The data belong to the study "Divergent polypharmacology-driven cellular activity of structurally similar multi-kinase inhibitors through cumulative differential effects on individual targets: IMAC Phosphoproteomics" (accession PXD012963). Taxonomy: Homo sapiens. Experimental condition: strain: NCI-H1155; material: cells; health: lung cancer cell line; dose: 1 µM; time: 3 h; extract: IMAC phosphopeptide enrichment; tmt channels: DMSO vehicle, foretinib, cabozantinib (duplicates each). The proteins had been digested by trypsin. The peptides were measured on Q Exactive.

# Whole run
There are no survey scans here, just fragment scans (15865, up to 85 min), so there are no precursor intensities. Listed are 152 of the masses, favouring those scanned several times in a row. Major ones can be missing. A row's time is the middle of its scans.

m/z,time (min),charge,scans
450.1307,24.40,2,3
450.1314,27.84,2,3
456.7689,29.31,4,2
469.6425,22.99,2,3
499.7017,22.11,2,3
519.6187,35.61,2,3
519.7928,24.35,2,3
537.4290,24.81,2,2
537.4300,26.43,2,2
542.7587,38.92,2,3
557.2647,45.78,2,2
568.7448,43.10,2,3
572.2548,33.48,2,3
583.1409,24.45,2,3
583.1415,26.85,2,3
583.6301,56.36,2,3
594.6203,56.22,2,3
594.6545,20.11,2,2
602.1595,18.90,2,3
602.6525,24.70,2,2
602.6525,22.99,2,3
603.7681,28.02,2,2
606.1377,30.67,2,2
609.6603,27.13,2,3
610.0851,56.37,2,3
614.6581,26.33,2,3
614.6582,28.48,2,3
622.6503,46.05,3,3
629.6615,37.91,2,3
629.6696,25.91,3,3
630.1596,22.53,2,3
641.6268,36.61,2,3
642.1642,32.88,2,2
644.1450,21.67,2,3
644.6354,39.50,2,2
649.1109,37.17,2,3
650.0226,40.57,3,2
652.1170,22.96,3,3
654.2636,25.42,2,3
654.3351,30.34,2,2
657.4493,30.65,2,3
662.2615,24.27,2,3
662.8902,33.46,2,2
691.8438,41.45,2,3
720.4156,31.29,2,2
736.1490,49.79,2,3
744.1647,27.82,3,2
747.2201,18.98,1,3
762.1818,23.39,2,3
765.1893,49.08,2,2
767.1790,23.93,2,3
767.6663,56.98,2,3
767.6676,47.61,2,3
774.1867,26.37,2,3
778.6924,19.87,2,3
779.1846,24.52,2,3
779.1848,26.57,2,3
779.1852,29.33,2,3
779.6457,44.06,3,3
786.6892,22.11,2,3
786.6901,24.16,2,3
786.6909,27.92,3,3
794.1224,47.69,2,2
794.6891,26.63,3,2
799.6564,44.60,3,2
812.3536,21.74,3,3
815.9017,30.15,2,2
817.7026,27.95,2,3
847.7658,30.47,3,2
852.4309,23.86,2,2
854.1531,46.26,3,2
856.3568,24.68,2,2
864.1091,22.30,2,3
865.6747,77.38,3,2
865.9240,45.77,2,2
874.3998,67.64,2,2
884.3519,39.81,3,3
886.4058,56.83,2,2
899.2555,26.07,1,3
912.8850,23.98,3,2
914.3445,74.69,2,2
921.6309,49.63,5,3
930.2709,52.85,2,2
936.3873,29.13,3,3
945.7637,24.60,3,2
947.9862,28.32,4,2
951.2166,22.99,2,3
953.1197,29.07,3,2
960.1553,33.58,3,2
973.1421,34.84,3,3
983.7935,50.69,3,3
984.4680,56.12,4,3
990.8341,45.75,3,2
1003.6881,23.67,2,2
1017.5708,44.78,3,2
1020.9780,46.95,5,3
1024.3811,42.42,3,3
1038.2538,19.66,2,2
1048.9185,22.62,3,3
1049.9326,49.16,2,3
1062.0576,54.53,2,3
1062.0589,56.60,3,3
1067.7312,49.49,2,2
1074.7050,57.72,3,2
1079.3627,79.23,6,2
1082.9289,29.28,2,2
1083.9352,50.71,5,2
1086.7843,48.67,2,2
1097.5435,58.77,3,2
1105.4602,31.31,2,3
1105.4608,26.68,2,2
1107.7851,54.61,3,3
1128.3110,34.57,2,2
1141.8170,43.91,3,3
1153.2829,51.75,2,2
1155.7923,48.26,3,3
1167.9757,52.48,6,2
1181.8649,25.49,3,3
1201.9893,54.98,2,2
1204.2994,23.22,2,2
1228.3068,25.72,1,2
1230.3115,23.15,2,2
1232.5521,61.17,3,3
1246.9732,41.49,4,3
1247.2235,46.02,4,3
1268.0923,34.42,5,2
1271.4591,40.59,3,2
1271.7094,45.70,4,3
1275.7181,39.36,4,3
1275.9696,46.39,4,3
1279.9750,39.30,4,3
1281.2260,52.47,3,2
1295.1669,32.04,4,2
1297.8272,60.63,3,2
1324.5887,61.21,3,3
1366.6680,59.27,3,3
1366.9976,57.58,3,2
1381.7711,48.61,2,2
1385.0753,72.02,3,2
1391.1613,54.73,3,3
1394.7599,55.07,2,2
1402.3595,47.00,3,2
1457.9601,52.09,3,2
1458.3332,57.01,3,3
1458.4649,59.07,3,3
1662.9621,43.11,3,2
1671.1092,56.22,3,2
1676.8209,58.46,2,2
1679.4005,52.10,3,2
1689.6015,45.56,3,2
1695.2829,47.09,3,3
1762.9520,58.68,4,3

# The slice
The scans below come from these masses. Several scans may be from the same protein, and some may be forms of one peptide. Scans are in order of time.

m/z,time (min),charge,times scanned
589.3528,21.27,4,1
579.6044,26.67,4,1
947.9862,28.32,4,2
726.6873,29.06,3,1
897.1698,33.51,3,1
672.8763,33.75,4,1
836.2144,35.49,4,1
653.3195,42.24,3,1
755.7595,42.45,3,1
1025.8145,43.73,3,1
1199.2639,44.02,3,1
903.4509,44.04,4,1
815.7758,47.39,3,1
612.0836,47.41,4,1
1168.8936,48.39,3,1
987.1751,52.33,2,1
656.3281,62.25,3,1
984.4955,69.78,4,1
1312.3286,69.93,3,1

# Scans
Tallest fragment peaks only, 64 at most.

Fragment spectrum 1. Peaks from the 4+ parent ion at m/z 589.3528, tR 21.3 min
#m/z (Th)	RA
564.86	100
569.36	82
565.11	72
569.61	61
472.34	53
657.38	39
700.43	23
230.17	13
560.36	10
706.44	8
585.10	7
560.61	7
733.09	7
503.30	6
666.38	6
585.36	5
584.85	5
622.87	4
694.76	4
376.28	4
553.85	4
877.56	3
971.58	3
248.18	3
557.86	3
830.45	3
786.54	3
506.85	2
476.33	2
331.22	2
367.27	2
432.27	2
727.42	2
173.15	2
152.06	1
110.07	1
Labelled peaks: 230.17 [cleaved tag], 331.22 [b1], 367.27 [y2^2], 376.28 [y1], 432.27 [b2], 472.34 [y4^2], 503.30 [b3], 506.85 [y5-98^2], 564.86 [precursor-98^4], 565.11 [precursor-98^4 M+1], 584.85 [precursor-18^4], 585.10 [precursor-17^4], 622.87 [b8^2], 657.38 [b9-98^2], 830.45 [b6], 877.56 [y10-98^2]
Sequence: [+229.1629]-TTAPTEGK[+229.1629]S[+79.9663]PLK[+229.1629]K[+229.1629] - almost certain, 99%

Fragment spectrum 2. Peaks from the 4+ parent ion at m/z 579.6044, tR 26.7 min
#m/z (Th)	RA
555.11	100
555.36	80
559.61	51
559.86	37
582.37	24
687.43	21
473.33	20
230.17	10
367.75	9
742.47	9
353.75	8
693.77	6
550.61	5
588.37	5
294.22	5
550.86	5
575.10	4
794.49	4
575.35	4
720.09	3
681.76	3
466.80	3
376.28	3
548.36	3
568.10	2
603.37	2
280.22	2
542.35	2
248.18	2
Labelled peaks: 230.17 [cleaved tag], 294.22 [b1^2], 367.75 [b2^2], 376.28 [y1], 466.80 [b4^2], 473.33 [y2], 542.35 [y3-98], 555.11 [precursor-98^4], 555.36 [precursor-98^4 M+1], 575.10 [precursor-18^4], 575.35 [precursor-17^4], 603.37 [b7^2], 742.47 [y10-98^2]
Sequence: [+229.1629]-K[+229.1629]FPTTATK[+229.1629]IS[+79.9663]PK[+229.1629] - almost certain, 98%

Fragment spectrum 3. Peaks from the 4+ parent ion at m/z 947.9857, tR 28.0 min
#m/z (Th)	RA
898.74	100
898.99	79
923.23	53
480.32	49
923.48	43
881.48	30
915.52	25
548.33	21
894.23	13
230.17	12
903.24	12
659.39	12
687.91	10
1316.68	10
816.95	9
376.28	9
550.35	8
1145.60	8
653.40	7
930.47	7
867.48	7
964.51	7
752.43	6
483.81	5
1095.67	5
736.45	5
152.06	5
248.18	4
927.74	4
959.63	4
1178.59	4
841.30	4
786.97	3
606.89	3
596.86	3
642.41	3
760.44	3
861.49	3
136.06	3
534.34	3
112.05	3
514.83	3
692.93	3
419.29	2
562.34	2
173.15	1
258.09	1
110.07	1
Labelled peaks: 110.07 [H immonium], 230.17 [cleaved tag], 376.28 [y1], 419.29 [b3^2], 480.32 [b2], 483.81 [b4^2], 514.83 [y5-98^2], 548.33 [b5^2], 550.35 [y6-98^2], 596.86 [b6^2], 606.89 [y7-98^2], 642.41 [y8-98^2], 653.40 [b7^2], 687.91 [b8-98^2], 692.93 [y9-98^2], 736.45 [y10-98^2], 752.43 [b9-98^2], 786.97 [y11-98^2], 816.95 [b10-98^2], 881.48 [b11-98^2], 915.52 [y13-98^2], 930.47 [b11^2], 959.63 [y4], 964.51 [y13^2], 1095.67 [b5]
Sequence: [+229.1629]-HIK[+229.1629]EEPLS[+79.9663]EEEPC[+57.0215]TSTAIAS[+79.9663]PEK[+229.1629]K[+229.1629] as its M+2 isotope - almost certain, 99%

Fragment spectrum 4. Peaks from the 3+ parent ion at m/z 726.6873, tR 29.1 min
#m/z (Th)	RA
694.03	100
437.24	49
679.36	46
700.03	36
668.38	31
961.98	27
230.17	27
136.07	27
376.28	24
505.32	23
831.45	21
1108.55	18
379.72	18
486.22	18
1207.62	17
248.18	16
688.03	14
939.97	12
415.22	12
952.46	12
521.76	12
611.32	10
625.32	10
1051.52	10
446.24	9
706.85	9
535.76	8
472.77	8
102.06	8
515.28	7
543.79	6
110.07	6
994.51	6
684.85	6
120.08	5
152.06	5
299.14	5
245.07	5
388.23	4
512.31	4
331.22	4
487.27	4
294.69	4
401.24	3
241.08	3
Labelled peaks: 102.06 [E immonium], 136.07 [Y immonium], 230.17 [cleaved tag], 294.69 [b3^2], 331.22 [b1], 376.28 [y1], 379.72 [b5-98^2], 437.24 [b6-98^2], 486.22 [b6^2], 505.32 [y2], 515.28 [b8-98^2], 535.76 [b7^2], 543.79 [b9-98^2], 625.32 [b10-98^2], 668.38 [y3], 694.03 [precursor-98^3], 706.85 [b11-98^2], 831.45 [y4], 994.51 [y5], 1051.52 [y6], 1108.55 [y7], 1207.62 [y8]
Sequence: [+229.1629]-TTRTS[+79.9663]DVGGYYYEK[+229.1629] - more likely than not, 65%; or [+229.1629]-TTRT[+79.9663]SDVGGYYYEK[+229.1629] - less likely, 15%; or [+229.1629]-TT[+79.9663]RTSDVGGYYYEK[+229.1629] - less likely, 10%
The doubt is over which residue is modified.

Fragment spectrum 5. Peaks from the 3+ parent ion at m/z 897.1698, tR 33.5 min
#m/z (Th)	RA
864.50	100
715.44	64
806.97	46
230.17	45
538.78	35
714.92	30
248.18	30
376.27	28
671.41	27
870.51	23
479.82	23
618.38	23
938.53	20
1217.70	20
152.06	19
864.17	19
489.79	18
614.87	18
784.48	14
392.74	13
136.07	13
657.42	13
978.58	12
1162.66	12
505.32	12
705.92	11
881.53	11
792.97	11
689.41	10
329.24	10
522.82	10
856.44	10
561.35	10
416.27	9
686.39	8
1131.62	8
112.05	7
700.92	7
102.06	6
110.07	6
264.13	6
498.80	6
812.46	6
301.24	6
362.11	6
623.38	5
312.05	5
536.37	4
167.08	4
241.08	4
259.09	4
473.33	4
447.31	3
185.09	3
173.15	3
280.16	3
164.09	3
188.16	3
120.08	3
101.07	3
Labelled peaks: 102.06 [E immonium], 167.08 [int(SP-18)], 185.09 [int(SP)], 230.17 [cleaved tag], 301.24 [a1], 329.24 [b1], 362.11 [int(PPS[+79.9663])], 376.27 [y1], 392.74 [y5-98^2], 416.27 [b2], 489.79 [y7-98^2], 505.32 [y2], 522.82 [b6^2], 538.78 [y7^2], 614.87 [b8^2], 671.41 [b9^2], 705.92 [b10-18^2], 714.92 [b10^2], 806.97 [b12^2], 864.17 [precursor-98^3], 864.50 [precursor-98^3 M+1], 881.53 [y6-98], 938.53 [b15-98^2], 978.58 [y7-98], 1162.66 [y9-98]
Sequence: [+229.1629]-VSPSK[+229.1629]SPSLSPSPPS[+79.9663]PLEK[+229.1629] as its M+1 isotope - almost certain, 99%

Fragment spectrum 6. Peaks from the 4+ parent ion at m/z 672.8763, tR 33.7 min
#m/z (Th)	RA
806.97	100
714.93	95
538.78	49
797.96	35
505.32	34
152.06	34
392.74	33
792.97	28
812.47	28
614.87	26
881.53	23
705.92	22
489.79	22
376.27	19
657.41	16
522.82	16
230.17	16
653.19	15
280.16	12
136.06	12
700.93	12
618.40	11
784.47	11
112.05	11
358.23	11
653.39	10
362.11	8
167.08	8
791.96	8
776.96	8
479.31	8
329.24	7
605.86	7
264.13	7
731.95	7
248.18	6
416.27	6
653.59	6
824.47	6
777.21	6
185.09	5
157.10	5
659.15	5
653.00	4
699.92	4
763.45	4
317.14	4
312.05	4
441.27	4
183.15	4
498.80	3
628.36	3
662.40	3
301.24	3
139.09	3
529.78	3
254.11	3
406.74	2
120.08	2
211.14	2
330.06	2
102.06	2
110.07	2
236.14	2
Labelled peaks: 102.06 [E immonium], 157.10 [int(SP-28)], 167.08 [int(SP-18)], 183.15 [int(PL-28)], 185.09 [int(SP)], 211.14 [int(PL)], 230.17 [cleaved tag], 301.24 [a1], 329.24 [b1], 358.23 [y4^2], 362.11 [int(PPS[+79.9663])], 376.27 [y1], 392.74 [y5-98^2], 416.27 [b2], 441.27 [y6-98^2], 479.31 [b5^2], 489.79 [y7-98^2], 505.32 [y2], 522.82 [b6^2], 529.78 [y7-18^2], 538.78 [y7^2], 605.86 [b8-18^2], 614.87 [b8^2], 618.40 [y3], 662.40 [b9-18^2], 705.92 [b10-18^2], 714.93 [b10^2], 763.45 [b11^2], 784.47 [y5-98], 797.96 [b12-18^2], 806.97 [b12^2], 881.53 [y6-98]
Sequence: [+229.1629]-VSPSK[+229.1629]SPSLSPSPPS[+79.9663]PLEK[+229.1629] - almost certain, 99%

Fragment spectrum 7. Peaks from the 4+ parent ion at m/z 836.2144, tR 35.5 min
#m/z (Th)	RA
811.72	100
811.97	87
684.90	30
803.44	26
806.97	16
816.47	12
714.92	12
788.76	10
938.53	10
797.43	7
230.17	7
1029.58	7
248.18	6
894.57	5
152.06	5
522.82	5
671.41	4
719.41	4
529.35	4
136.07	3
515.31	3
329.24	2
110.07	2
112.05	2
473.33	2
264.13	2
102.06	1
Relative to scan 6, this peptide measures about 653.35 Da heavier. Shared peaks include scan 6's b1, b6^2, b10^2 and b12^2. Shifted by that mass, divided by the ion's charge: scan 6's y4^2 to 684.90 (y10^2 here).
Labelled peaks: 102.06 [E immonium], 230.17 [cleaved tag], 329.24 [b1], 515.31 [y7^2], 522.82 [b6^2], 671.41 [b9^2], 684.90 [y10^2], 714.92 [b10^2], 719.41 [y11-98^2], 806.97 [b12^2], 811.72 [precursor-98^4], 811.97 [precursor-98^4 M+1], 816.47 [y13-98^2], 938.53 [b15-98^2]
Sequence: [+229.1629]-VSPSK[+229.1629]SPSLSPSPPS[+79.9663]PLEK[+229.1629]TPLGER - highly likely, 90%

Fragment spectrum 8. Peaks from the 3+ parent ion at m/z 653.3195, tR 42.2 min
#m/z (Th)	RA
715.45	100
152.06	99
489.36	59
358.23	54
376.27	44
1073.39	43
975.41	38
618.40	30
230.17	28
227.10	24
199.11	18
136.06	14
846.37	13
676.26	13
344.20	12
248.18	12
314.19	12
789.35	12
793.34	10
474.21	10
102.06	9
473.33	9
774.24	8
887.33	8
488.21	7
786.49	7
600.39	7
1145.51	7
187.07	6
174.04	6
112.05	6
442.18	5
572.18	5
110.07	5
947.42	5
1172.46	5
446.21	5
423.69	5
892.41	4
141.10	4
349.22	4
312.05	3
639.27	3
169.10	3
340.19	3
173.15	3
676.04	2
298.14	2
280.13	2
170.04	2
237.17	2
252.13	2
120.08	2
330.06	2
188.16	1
Labelled peaks: 102.06 [E immonium], 110.07 [H immonium], 141.10 [int(AP-28)], 169.10 [int(AP)], 187.07 [int(GE)], 199.11 [int(PE-28)], 227.10 [int(PE)], 230.17 [cleaved tag], 280.13 [b3-98], 298.14 [int(APE)], 340.19 [int(PEI)], 349.22 [y4-18^2], 358.23 [y4^2], 376.27 [y1], 423.69 [b9-98^2], 474.21 [b5-98], 488.21 [b10-98^2], 489.36 [y2], 572.18 [b5], 600.39 [y3-18], 618.40 [y3], 676.26 [b7-98], 715.45 [y4], 774.24 [b7], 786.49 [y5], 789.35 [b8-98], 846.37 [b9-98], 887.33 [b8], 975.41 [b10-98], 1073.39 [b10], 1145.51 [b12-98], 1172.46 [b11]
Sequence: [+42.0106]-AS[+79.9663]PGHSDLGEVAPEIK[+229.1629] - almost certain, 98%

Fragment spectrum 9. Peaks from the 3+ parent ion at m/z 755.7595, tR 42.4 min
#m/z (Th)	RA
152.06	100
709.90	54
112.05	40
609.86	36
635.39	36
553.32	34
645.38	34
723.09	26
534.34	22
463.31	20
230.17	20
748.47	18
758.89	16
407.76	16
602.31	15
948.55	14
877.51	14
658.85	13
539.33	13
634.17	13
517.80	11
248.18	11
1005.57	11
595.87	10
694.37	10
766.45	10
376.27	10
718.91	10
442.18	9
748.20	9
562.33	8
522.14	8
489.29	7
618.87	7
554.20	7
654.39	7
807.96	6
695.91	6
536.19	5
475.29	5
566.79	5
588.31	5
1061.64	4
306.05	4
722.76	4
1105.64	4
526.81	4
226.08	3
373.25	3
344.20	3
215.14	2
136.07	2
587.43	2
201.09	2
Labelled peaks: 201.09 [int(AE)], 215.14 [int(IT)], 230.17 [cleaved tag], 373.25 [b3^2], 376.27 [y1], 407.76 [b4-98^2], 463.31 [y2], 489.29 [b5-98^2], 517.80 [b6-98^2], 534.34 [y3], 553.32 [b7-98^2], 566.79 [b6^2], 587.43 [b1], 602.31 [b7^2], 609.86 [b8-98^2], 635.39 [y4], 645.38 [b9-98^2], 658.85 [b8^2], 694.37 [b9^2], 709.90 [b10-98^2], 722.76 [precursor-98^3], 723.09 [precursor-98^3 M+1], 748.47 [y5], 758.89 [b10^2], 766.45 [b11-98^2], 877.51 [y6], 948.55 [y7], 1061.64 [y8], 1105.64 [b7-98]
Sequence: [+229.1629]-K[+229.1629]TGS[+79.9663]YGALAEITASK[+229.1629] as its M+1 isotope - highly likely, 95%

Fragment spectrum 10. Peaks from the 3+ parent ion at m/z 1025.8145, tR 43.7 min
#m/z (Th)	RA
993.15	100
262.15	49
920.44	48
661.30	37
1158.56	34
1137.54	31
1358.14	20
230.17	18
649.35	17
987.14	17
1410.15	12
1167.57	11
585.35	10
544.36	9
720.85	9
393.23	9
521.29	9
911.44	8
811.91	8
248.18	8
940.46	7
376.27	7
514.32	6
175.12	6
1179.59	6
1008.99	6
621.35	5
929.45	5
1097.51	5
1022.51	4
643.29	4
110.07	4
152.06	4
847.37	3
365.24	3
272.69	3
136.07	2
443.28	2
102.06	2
Labelled peaks: 102.06 [E immonium], 110.07 [H immonium], 175.12 [y1], 230.17 [cleaved tag], 262.15 [y2], 365.24 [a1], 393.23 [b1], 521.29 [b2], 621.35 [a3], 643.29 [y5-18], 649.35 [b3], 661.30 [y5], 720.85 [b9^2], 811.91 [b11-98^2], 847.37 [y7], 920.44 [y15-98^2], 940.46 [b13-98^2], 1008.99 [b14-98^2], 1022.51 [b6], 1097.51 [y9], 1137.54 [b7], 1158.56 [b17-98^2], 1358.14 [b20-98^2]
Sequence: [+229.1629]-YQQPFEDFRIS[+79.9663]QEHLADHFDSR as its M+1 isotope - almost certain, 99%

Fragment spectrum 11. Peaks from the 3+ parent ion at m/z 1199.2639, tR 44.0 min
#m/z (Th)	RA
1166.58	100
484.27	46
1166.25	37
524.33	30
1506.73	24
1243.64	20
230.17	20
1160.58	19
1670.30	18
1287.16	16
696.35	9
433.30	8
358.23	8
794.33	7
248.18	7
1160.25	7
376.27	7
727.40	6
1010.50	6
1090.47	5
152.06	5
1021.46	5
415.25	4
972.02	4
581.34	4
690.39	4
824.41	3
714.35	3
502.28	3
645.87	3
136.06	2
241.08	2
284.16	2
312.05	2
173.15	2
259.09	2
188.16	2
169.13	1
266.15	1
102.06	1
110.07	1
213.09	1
Labelled peaks: 102.06 [E immonium], 213.09 [int(PD)], 230.17 [cleaved tag], 266.15 [int(VSP-18)], 284.16 [int(VSP)], 358.23 [b1], 376.27 [y1], 415.25 [b2], 433.30 [y2], 484.27 [b3-98], 524.33 [y5^2], 645.87 [y7^2], 690.39 [y4], 696.35 [b5-98], 727.40 [y8^2], 794.33 [b5], 824.41 [b6-98], 972.02 [y13^2], 1010.50 [b8-98], 1021.46 [b7], 1090.47 [b8-18], 1243.64 [y18^2], 1287.16 [y19^2]
Sequence: [+229.1629]-QGS[+79.9663]PDQVSPVSEMTSTSLYQDK[+229.1629]QEGK[+229.1629] as its M+2 isotope - almost certain, 99%

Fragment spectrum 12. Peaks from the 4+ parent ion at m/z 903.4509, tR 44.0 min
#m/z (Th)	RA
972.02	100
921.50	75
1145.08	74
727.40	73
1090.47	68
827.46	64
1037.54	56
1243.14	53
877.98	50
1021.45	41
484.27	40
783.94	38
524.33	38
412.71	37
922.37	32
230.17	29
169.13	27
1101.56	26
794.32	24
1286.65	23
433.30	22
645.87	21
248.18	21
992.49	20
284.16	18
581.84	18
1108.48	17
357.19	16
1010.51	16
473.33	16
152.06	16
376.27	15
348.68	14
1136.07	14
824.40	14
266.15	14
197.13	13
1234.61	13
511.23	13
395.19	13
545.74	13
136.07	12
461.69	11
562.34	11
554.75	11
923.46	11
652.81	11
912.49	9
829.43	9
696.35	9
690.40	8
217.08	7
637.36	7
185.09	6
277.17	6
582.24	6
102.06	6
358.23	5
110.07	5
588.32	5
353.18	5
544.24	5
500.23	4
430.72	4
Labelled peaks: 102.06 [E immonium], 169.13 [int(PV-28)], 185.09 [int(SP)], 197.13 [int(PV)], 217.08 [int(SE)], 230.17 [cleaved tag], 266.15 [int(VSP-18)], 284.16 [int(VSP)], 358.23 [b1], 376.27 [y1], 433.30 [y2], 484.27 [b3-98], 524.33 [y5^2], 562.34 [y3], 581.84 [y6^2], 582.24 [b3], 637.36 [y7-17^2], 645.87 [y7^2], 690.40 [y4], 696.35 [b5-98], 727.40 [y8^2], 783.94 [y9^2], 794.32 [b5], 824.40 [b6-98], 827.46 [y10^2], 877.98 [y11^2], 912.49 [y12-18^2], 921.50 [y12^2], 972.02 [y13^2], 1010.51 [b8-98], 1021.45 [b7], 1090.47 [b8-18], 1108.48 [b8], 1286.65 [y19-17^2]
Sequence: [+229.1629]-QGS[+79.9663]PDQVSPVSEM[+15.9949]TSTSLYQDK[+229.1629]QEGK[+229.1629] as its M+1 isotope - almost certain, 99%

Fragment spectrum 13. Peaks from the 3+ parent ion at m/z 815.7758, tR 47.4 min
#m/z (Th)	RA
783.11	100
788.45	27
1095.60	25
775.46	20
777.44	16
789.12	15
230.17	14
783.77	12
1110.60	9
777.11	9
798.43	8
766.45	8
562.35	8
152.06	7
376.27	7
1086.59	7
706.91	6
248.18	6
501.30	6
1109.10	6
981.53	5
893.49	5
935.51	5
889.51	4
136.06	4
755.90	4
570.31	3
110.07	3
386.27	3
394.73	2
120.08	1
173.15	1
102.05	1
Labelled peaks: 102.05 [E immonium], 120.08 [F immonium], 230.17 [cleaved tag], 376.27 [y1], 386.27 [b1], 394.73 [y4^2], 501.30 [b2], 562.35 [y2], 570.31 [b3-98], 706.91 [b9-98^2], 755.90 [b9^2], 766.45 [y9-18^2], 775.46 [y9^2], 783.11 [precursor-98^3], 788.45 [y4], 798.43 [b5-98], 889.51 [y11^2], 893.49 [b12-98^2], 935.51 [y5], 981.53 [y13-98^2]
Sequence: [+229.1629]-RDS[+79.9663]LDK[+229.1629]SGLFPEWK[+229.1629] - highly likely, 95%

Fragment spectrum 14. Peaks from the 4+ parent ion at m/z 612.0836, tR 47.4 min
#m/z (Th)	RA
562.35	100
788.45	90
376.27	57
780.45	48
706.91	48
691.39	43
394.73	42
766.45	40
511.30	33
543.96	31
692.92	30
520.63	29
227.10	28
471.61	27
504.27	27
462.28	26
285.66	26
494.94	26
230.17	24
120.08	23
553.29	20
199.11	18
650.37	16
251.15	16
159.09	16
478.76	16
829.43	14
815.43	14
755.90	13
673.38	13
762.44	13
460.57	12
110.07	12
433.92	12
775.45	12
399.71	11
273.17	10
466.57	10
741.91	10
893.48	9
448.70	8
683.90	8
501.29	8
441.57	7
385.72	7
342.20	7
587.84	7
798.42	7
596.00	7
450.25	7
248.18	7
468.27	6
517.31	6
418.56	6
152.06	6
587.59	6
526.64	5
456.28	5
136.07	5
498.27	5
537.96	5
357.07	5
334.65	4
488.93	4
Same neutral mass as scan 13, at another charge and at about the same time. Shared peaks include scan 13's b2, b9^2, y1, y2, y4, y4^2 and y9^2.
Labelled peaks: 120.08 [F immonium], 159.09 [W immonium], 199.11 [int(PE-28)], 227.10 [int(PE)], 230.17 [cleaved tag], 251.15 [b2^2], 273.17 [y2-17^2], 285.66 [b3-98^2], 334.65 [b3^2], 342.20 [b4-98^2], 376.27 [y1], 385.72 [y4-18^2], 394.73 [y4^2], 399.71 [b5-98^2], 418.56 [b6^3], 448.70 [b5^2], 466.57 [b8^3], 501.29 [b2], 504.27 [b9^3], 517.31 [y9^3], 553.29 [b10^3], 562.35 [y2], 587.59 [precursor-98^4], 587.84 [precursor-98^4 M+1], 650.37 [b8-98^2], 673.38 [y3-18], 691.39 [y3], 706.91 [b9-98^2], 755.90 [b9^2], 766.45 [y9-18^2], 775.45 [y9^2], 780.45 [b10-98^2], 788.45 [y4], 798.42 [b5-98], 829.43 [b10^2], 893.48 [b12-98^2]
Sequence: [+229.1629]-RDS[+79.9663]LDK[+229.1629]SGLFPEWK[+229.1629] - almost certain, 99%

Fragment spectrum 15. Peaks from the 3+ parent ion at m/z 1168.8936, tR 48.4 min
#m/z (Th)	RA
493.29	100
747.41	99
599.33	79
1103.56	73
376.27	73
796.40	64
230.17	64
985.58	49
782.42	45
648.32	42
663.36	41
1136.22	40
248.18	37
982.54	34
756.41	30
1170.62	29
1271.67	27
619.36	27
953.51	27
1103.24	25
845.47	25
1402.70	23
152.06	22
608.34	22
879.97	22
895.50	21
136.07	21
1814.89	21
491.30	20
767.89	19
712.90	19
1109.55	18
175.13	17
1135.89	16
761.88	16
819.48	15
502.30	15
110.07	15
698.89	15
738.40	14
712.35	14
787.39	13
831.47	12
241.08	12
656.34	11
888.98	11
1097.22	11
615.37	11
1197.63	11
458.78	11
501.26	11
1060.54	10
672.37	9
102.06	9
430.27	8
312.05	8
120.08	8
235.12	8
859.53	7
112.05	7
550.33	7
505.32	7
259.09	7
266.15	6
Labelled peaks: 102.06 [E immonium], 230.17 [cleaved tag], 376.27 [y1], 430.27 [b4^2], 458.78 [b5^2], 491.30 [y2], 493.29 [b6-98^2], 599.33 [b8-98^2], 619.36 [y3], 648.32 [b8^2], 663.36 [b9-98^2], 712.35 [b9^2], 712.90 [b10-98^2], 761.88 [b10^2], 782.42 [y4], 796.40 [b11-98^2], 859.53 [b4], 895.50 [y5], 982.54 [y6], 985.58 [b6-98], 1135.89 [precursor-98^3], 1136.22 [precursor-98^3 M+1], 1170.62 [y8], 1271.67 [y9], 1402.70 [y10], 1814.89 [y14]
Sequence: [+229.1629]-SGK[+229.1629]QGS[+79.9663]PDQVS[+79.9663]PVSEMTSTSLYQDK[+229.1629] as its M+1 isotope - highly likely, 95%

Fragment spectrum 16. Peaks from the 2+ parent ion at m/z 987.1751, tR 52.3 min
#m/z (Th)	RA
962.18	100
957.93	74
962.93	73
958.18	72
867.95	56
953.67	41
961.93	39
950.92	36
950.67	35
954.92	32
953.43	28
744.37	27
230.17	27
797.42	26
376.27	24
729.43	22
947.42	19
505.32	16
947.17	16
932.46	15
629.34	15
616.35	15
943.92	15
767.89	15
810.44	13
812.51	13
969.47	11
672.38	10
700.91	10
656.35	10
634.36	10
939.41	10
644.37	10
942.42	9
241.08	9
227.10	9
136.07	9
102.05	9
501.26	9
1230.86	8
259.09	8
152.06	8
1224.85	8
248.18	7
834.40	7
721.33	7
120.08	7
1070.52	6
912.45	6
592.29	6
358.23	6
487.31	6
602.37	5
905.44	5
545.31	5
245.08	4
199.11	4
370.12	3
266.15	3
Labelled peaks: none
Sequence: no reliable match

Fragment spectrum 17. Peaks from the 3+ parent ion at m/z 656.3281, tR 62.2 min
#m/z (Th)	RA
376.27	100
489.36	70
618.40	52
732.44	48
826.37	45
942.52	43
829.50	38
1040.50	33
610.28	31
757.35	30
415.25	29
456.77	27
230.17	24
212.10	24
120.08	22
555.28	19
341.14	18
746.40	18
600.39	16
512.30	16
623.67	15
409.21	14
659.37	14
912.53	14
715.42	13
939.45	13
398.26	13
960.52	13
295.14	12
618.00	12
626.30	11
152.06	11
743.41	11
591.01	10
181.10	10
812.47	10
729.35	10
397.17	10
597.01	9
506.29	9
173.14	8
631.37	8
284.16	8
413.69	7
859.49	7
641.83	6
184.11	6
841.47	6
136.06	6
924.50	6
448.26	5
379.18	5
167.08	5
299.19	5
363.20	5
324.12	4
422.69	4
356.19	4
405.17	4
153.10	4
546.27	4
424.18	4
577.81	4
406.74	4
Labelled peaks: 120.08 [F immonium], 184.11 [int(PN-28)], 212.10 [int(PN)], 230.17 [cleaved tag], 341.14 [int(PNE)], 376.27 [y1], 397.17 [b1], 398.26 [b2-98], 406.74 [y5-17^2], 415.25 [y5^2], 456.77 [y6-98^2], 489.36 [y2], 512.30 [b3-98], 600.39 [y3-18], 610.28 [b3], 618.40 [y3], 623.67 [precursor-98^3], 659.37 [b4-98], 715.42 [y4-17], 729.35 [a4], 732.44 [y4], 746.40 [b5-98], 757.35 [b4], 812.47 [y5-17], 826.37 [b5-18], 829.50 [y5], 859.49 [b6-98], 912.53 [y6-98], 939.45 [b6-18], 1040.50 [b7-98]
Sequence: [+229.1629]-S[+79.9663]VNFSLT[+79.9663]PNEIK[+229.1629] - highly likely, 95%

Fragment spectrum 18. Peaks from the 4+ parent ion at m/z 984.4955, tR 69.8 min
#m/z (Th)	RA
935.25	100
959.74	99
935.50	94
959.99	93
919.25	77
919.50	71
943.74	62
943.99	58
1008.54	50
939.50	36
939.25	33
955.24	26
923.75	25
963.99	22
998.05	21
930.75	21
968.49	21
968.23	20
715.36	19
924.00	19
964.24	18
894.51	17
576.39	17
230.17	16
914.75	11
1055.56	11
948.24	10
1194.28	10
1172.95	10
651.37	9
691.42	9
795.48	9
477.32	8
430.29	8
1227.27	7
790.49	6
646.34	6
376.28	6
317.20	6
Labelled peaks: 230.17 [cleaved tag], 317.20 [b1], 376.28 [y1], 430.29 [b2], 477.32 [y2], 576.39 [y3], 646.34 [b4-98], 691.42 [y4], 790.49 [y5], 795.48 [y10^2], 894.51 [y17^3], 998.05 [y13^2], 1055.56 [y14^2]
Sequence: [+229.1629]-SLM[+15.9949]S[+79.9663]S[+79.9663]PEDLTK[+229.1629]DFEELK[+229.1629]AEEVDVTK[+229.1629] as its M+2 isotope - more likely than not, 80%; or [+229.1629]-SLM[+15.9949]SS[+79.9663]PEDLT[+79.9663]K[+229.1629]DFEELK[+229.1629]AEEVDVTK[+229.1629] as its M+2 isotope - less likely, 5%; or none of these - less likely, 15%
The doubt is over which residue is modified.

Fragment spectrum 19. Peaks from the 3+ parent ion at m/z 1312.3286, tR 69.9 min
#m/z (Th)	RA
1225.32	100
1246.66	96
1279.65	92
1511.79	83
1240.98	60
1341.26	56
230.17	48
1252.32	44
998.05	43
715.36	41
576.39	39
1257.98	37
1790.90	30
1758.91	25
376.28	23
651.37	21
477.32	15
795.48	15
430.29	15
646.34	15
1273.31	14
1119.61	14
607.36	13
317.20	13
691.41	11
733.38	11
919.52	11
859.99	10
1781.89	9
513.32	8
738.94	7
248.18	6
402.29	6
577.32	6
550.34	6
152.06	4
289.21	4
Labelled peaks: 230.17 [cleaved tag], 289.21 [a1], 317.20 [b1], 376.28 [y1], 402.29 [a2], 430.29 [b2], 477.32 [y2], 513.32 [b3-64], 576.39 [y3], 577.32 [b3], 646.34 [b4-98], 691.41 [y4], 738.94 [y9^2], 795.48 [y10^2], 859.99 [y11^2], 919.52 [y6], 998.05 [y13^2], 1119.61 [y8], 1341.26 [y17^2]
Sequence: [+229.1629]-SLM[+15.9949]S[+79.9663]S[+79.9663]PEDLTK[+229.1629]DFEELK[+229.1629]AEEVDVTK[+229.1629] as its M+2 isotope - highly likely, 90%; or [+229.1629]-SLM[+15.9949]SS[+79.9663]PEDLT[+79.9663]K[+229.1629]DFEELK[+229.1629]AEEVDVTK[+229.1629] as its M+2 isotope - less likely, 5%
The doubt is over which residue is modified.

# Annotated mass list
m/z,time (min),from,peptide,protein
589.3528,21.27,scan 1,[+229.1629]-TTAPTEGK[+229.1629]S[+79.9663]PLK[+229.1629]K[+229.1629],RBM15
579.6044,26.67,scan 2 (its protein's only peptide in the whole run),[+229.1629]-K[+229.1629]FPTTATK[+229.1629]IS[+79.9663]PK[+229.1629],PPP1R12A (rests on one peptide)
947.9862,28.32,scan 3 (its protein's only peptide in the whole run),[+229.1629]-HIK[+229.1629]EEPLS[+79.9663]EEEPC[+57.0215]TSTAIAS[+79.9663]PEK[+229.1629]K[+229.1629] as its M+2 isotope,NOP58 (rests on one peptide)
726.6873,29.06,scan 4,[+229.1629]-TTRTS[+79.9663]DVGGYYYEK[+229.1629] (site uncertain),MAP1B
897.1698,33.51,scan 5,[+229.1629]-VSPSK[+229.1629]SPSLSPSPPS[+79.9663]PLEK[+229.1629] as its M+1 isotope,MAP1B
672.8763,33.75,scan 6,[+229.1629]-VSPSK[+229.1629]SPSLSPSPPS[+79.9663]PLEK[+229.1629],MAP1B
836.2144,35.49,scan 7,[+229.1629]-VSPSK[+229.1629]SPSLSPSPPS[+79.9663]PLEK[+229.1629]TPLGER,MAP1B
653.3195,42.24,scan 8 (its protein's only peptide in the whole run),[+42.0106]-AS[+79.9663]PGHSDLGEVAPEIK[+229.1629],URGCP (rests on one peptide)
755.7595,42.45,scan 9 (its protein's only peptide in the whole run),[+229.1629]-K[+229.1629]TGS[+79.9663]YGALAEITASK[+229.1629] as its M+1 isotope,PPP1R12A (rests on one peptide)
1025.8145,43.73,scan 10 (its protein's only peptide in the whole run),[+229.1629]-YQQPFEDFRIS[+79.9663]QEHLADHFDSR as its M+1 isotope,PLCG1 (rests on one peptide)
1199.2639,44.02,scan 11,[+229.1629]-QGS[+79.9663]PDQVSPVSEMTSTSLYQDK[+229.1629]QEGK[+229.1629] as its M+2 isotope,MAP1B
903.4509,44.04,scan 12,[+229.1629]-QGS[+79.9663]PDQVSPVSEM[+15.9949]TSTSLYQDK[+229.1629]QEGK[+229.1629] as its M+1 isotope,MAP1B
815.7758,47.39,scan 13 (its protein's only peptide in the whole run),[+229.1629]-RDS[+79.9663]LDK[+229.1629]SGLFPEWK[+229.1629],SYTL4 (rests on one peptide)
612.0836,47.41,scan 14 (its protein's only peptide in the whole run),[+229.1629]-RDS[+79.9663]LDK[+229.1629]SGLFPEWK[+229.1629],SYTL4 (rests on one peptide)
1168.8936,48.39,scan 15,[+229.1629]-SGK[+229.1629]QGS[+79.9663]PDQVS[+79.9663]PVSEMTSTSLYQDK[+229.1629] as its M+1 isotope,MAP1B
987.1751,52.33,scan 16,unassigned,-
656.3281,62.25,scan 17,[+229.1629]-S[+79.9663]VNFSLT[+79.9663]PNEIK[+229.1629],MAP1B
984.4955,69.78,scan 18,[+229.1629]-SLM[+15.9949]S[+79.9663]S[+79.9663]PEDLTK[+229.1629]DFEELK[+229.1629]AEEVDVTK[+229.1629] as its M+2 isotope (site uncertain),MAP1B
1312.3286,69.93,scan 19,[+229.1629]-SLM[+15.9949]S[+79.9663]S[+79.9663]PEDLTK[+229.1629]DFEELK[+229.1629]AEEVDVTK[+229.1629] as its M+2 isotope (site uncertain),MAP1B

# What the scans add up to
- Scans 2 and 9: 2 peptides of Protein phosphatase 1 regulatory subunit 12A (PPP1R12A, O14974). These scans cover residues 413-424 and 442-456 of its 1030 residues.
- Scans 4, 5, 6, 7, 11, 12, 15, 17, 18 and 19: 7 peptides of Microtubule-associated protein 1B (MAP1B, P46821). These scans cover residues 828-852, 1251-1287, 1433-1461 and 1895-1908 of its 2468 residues.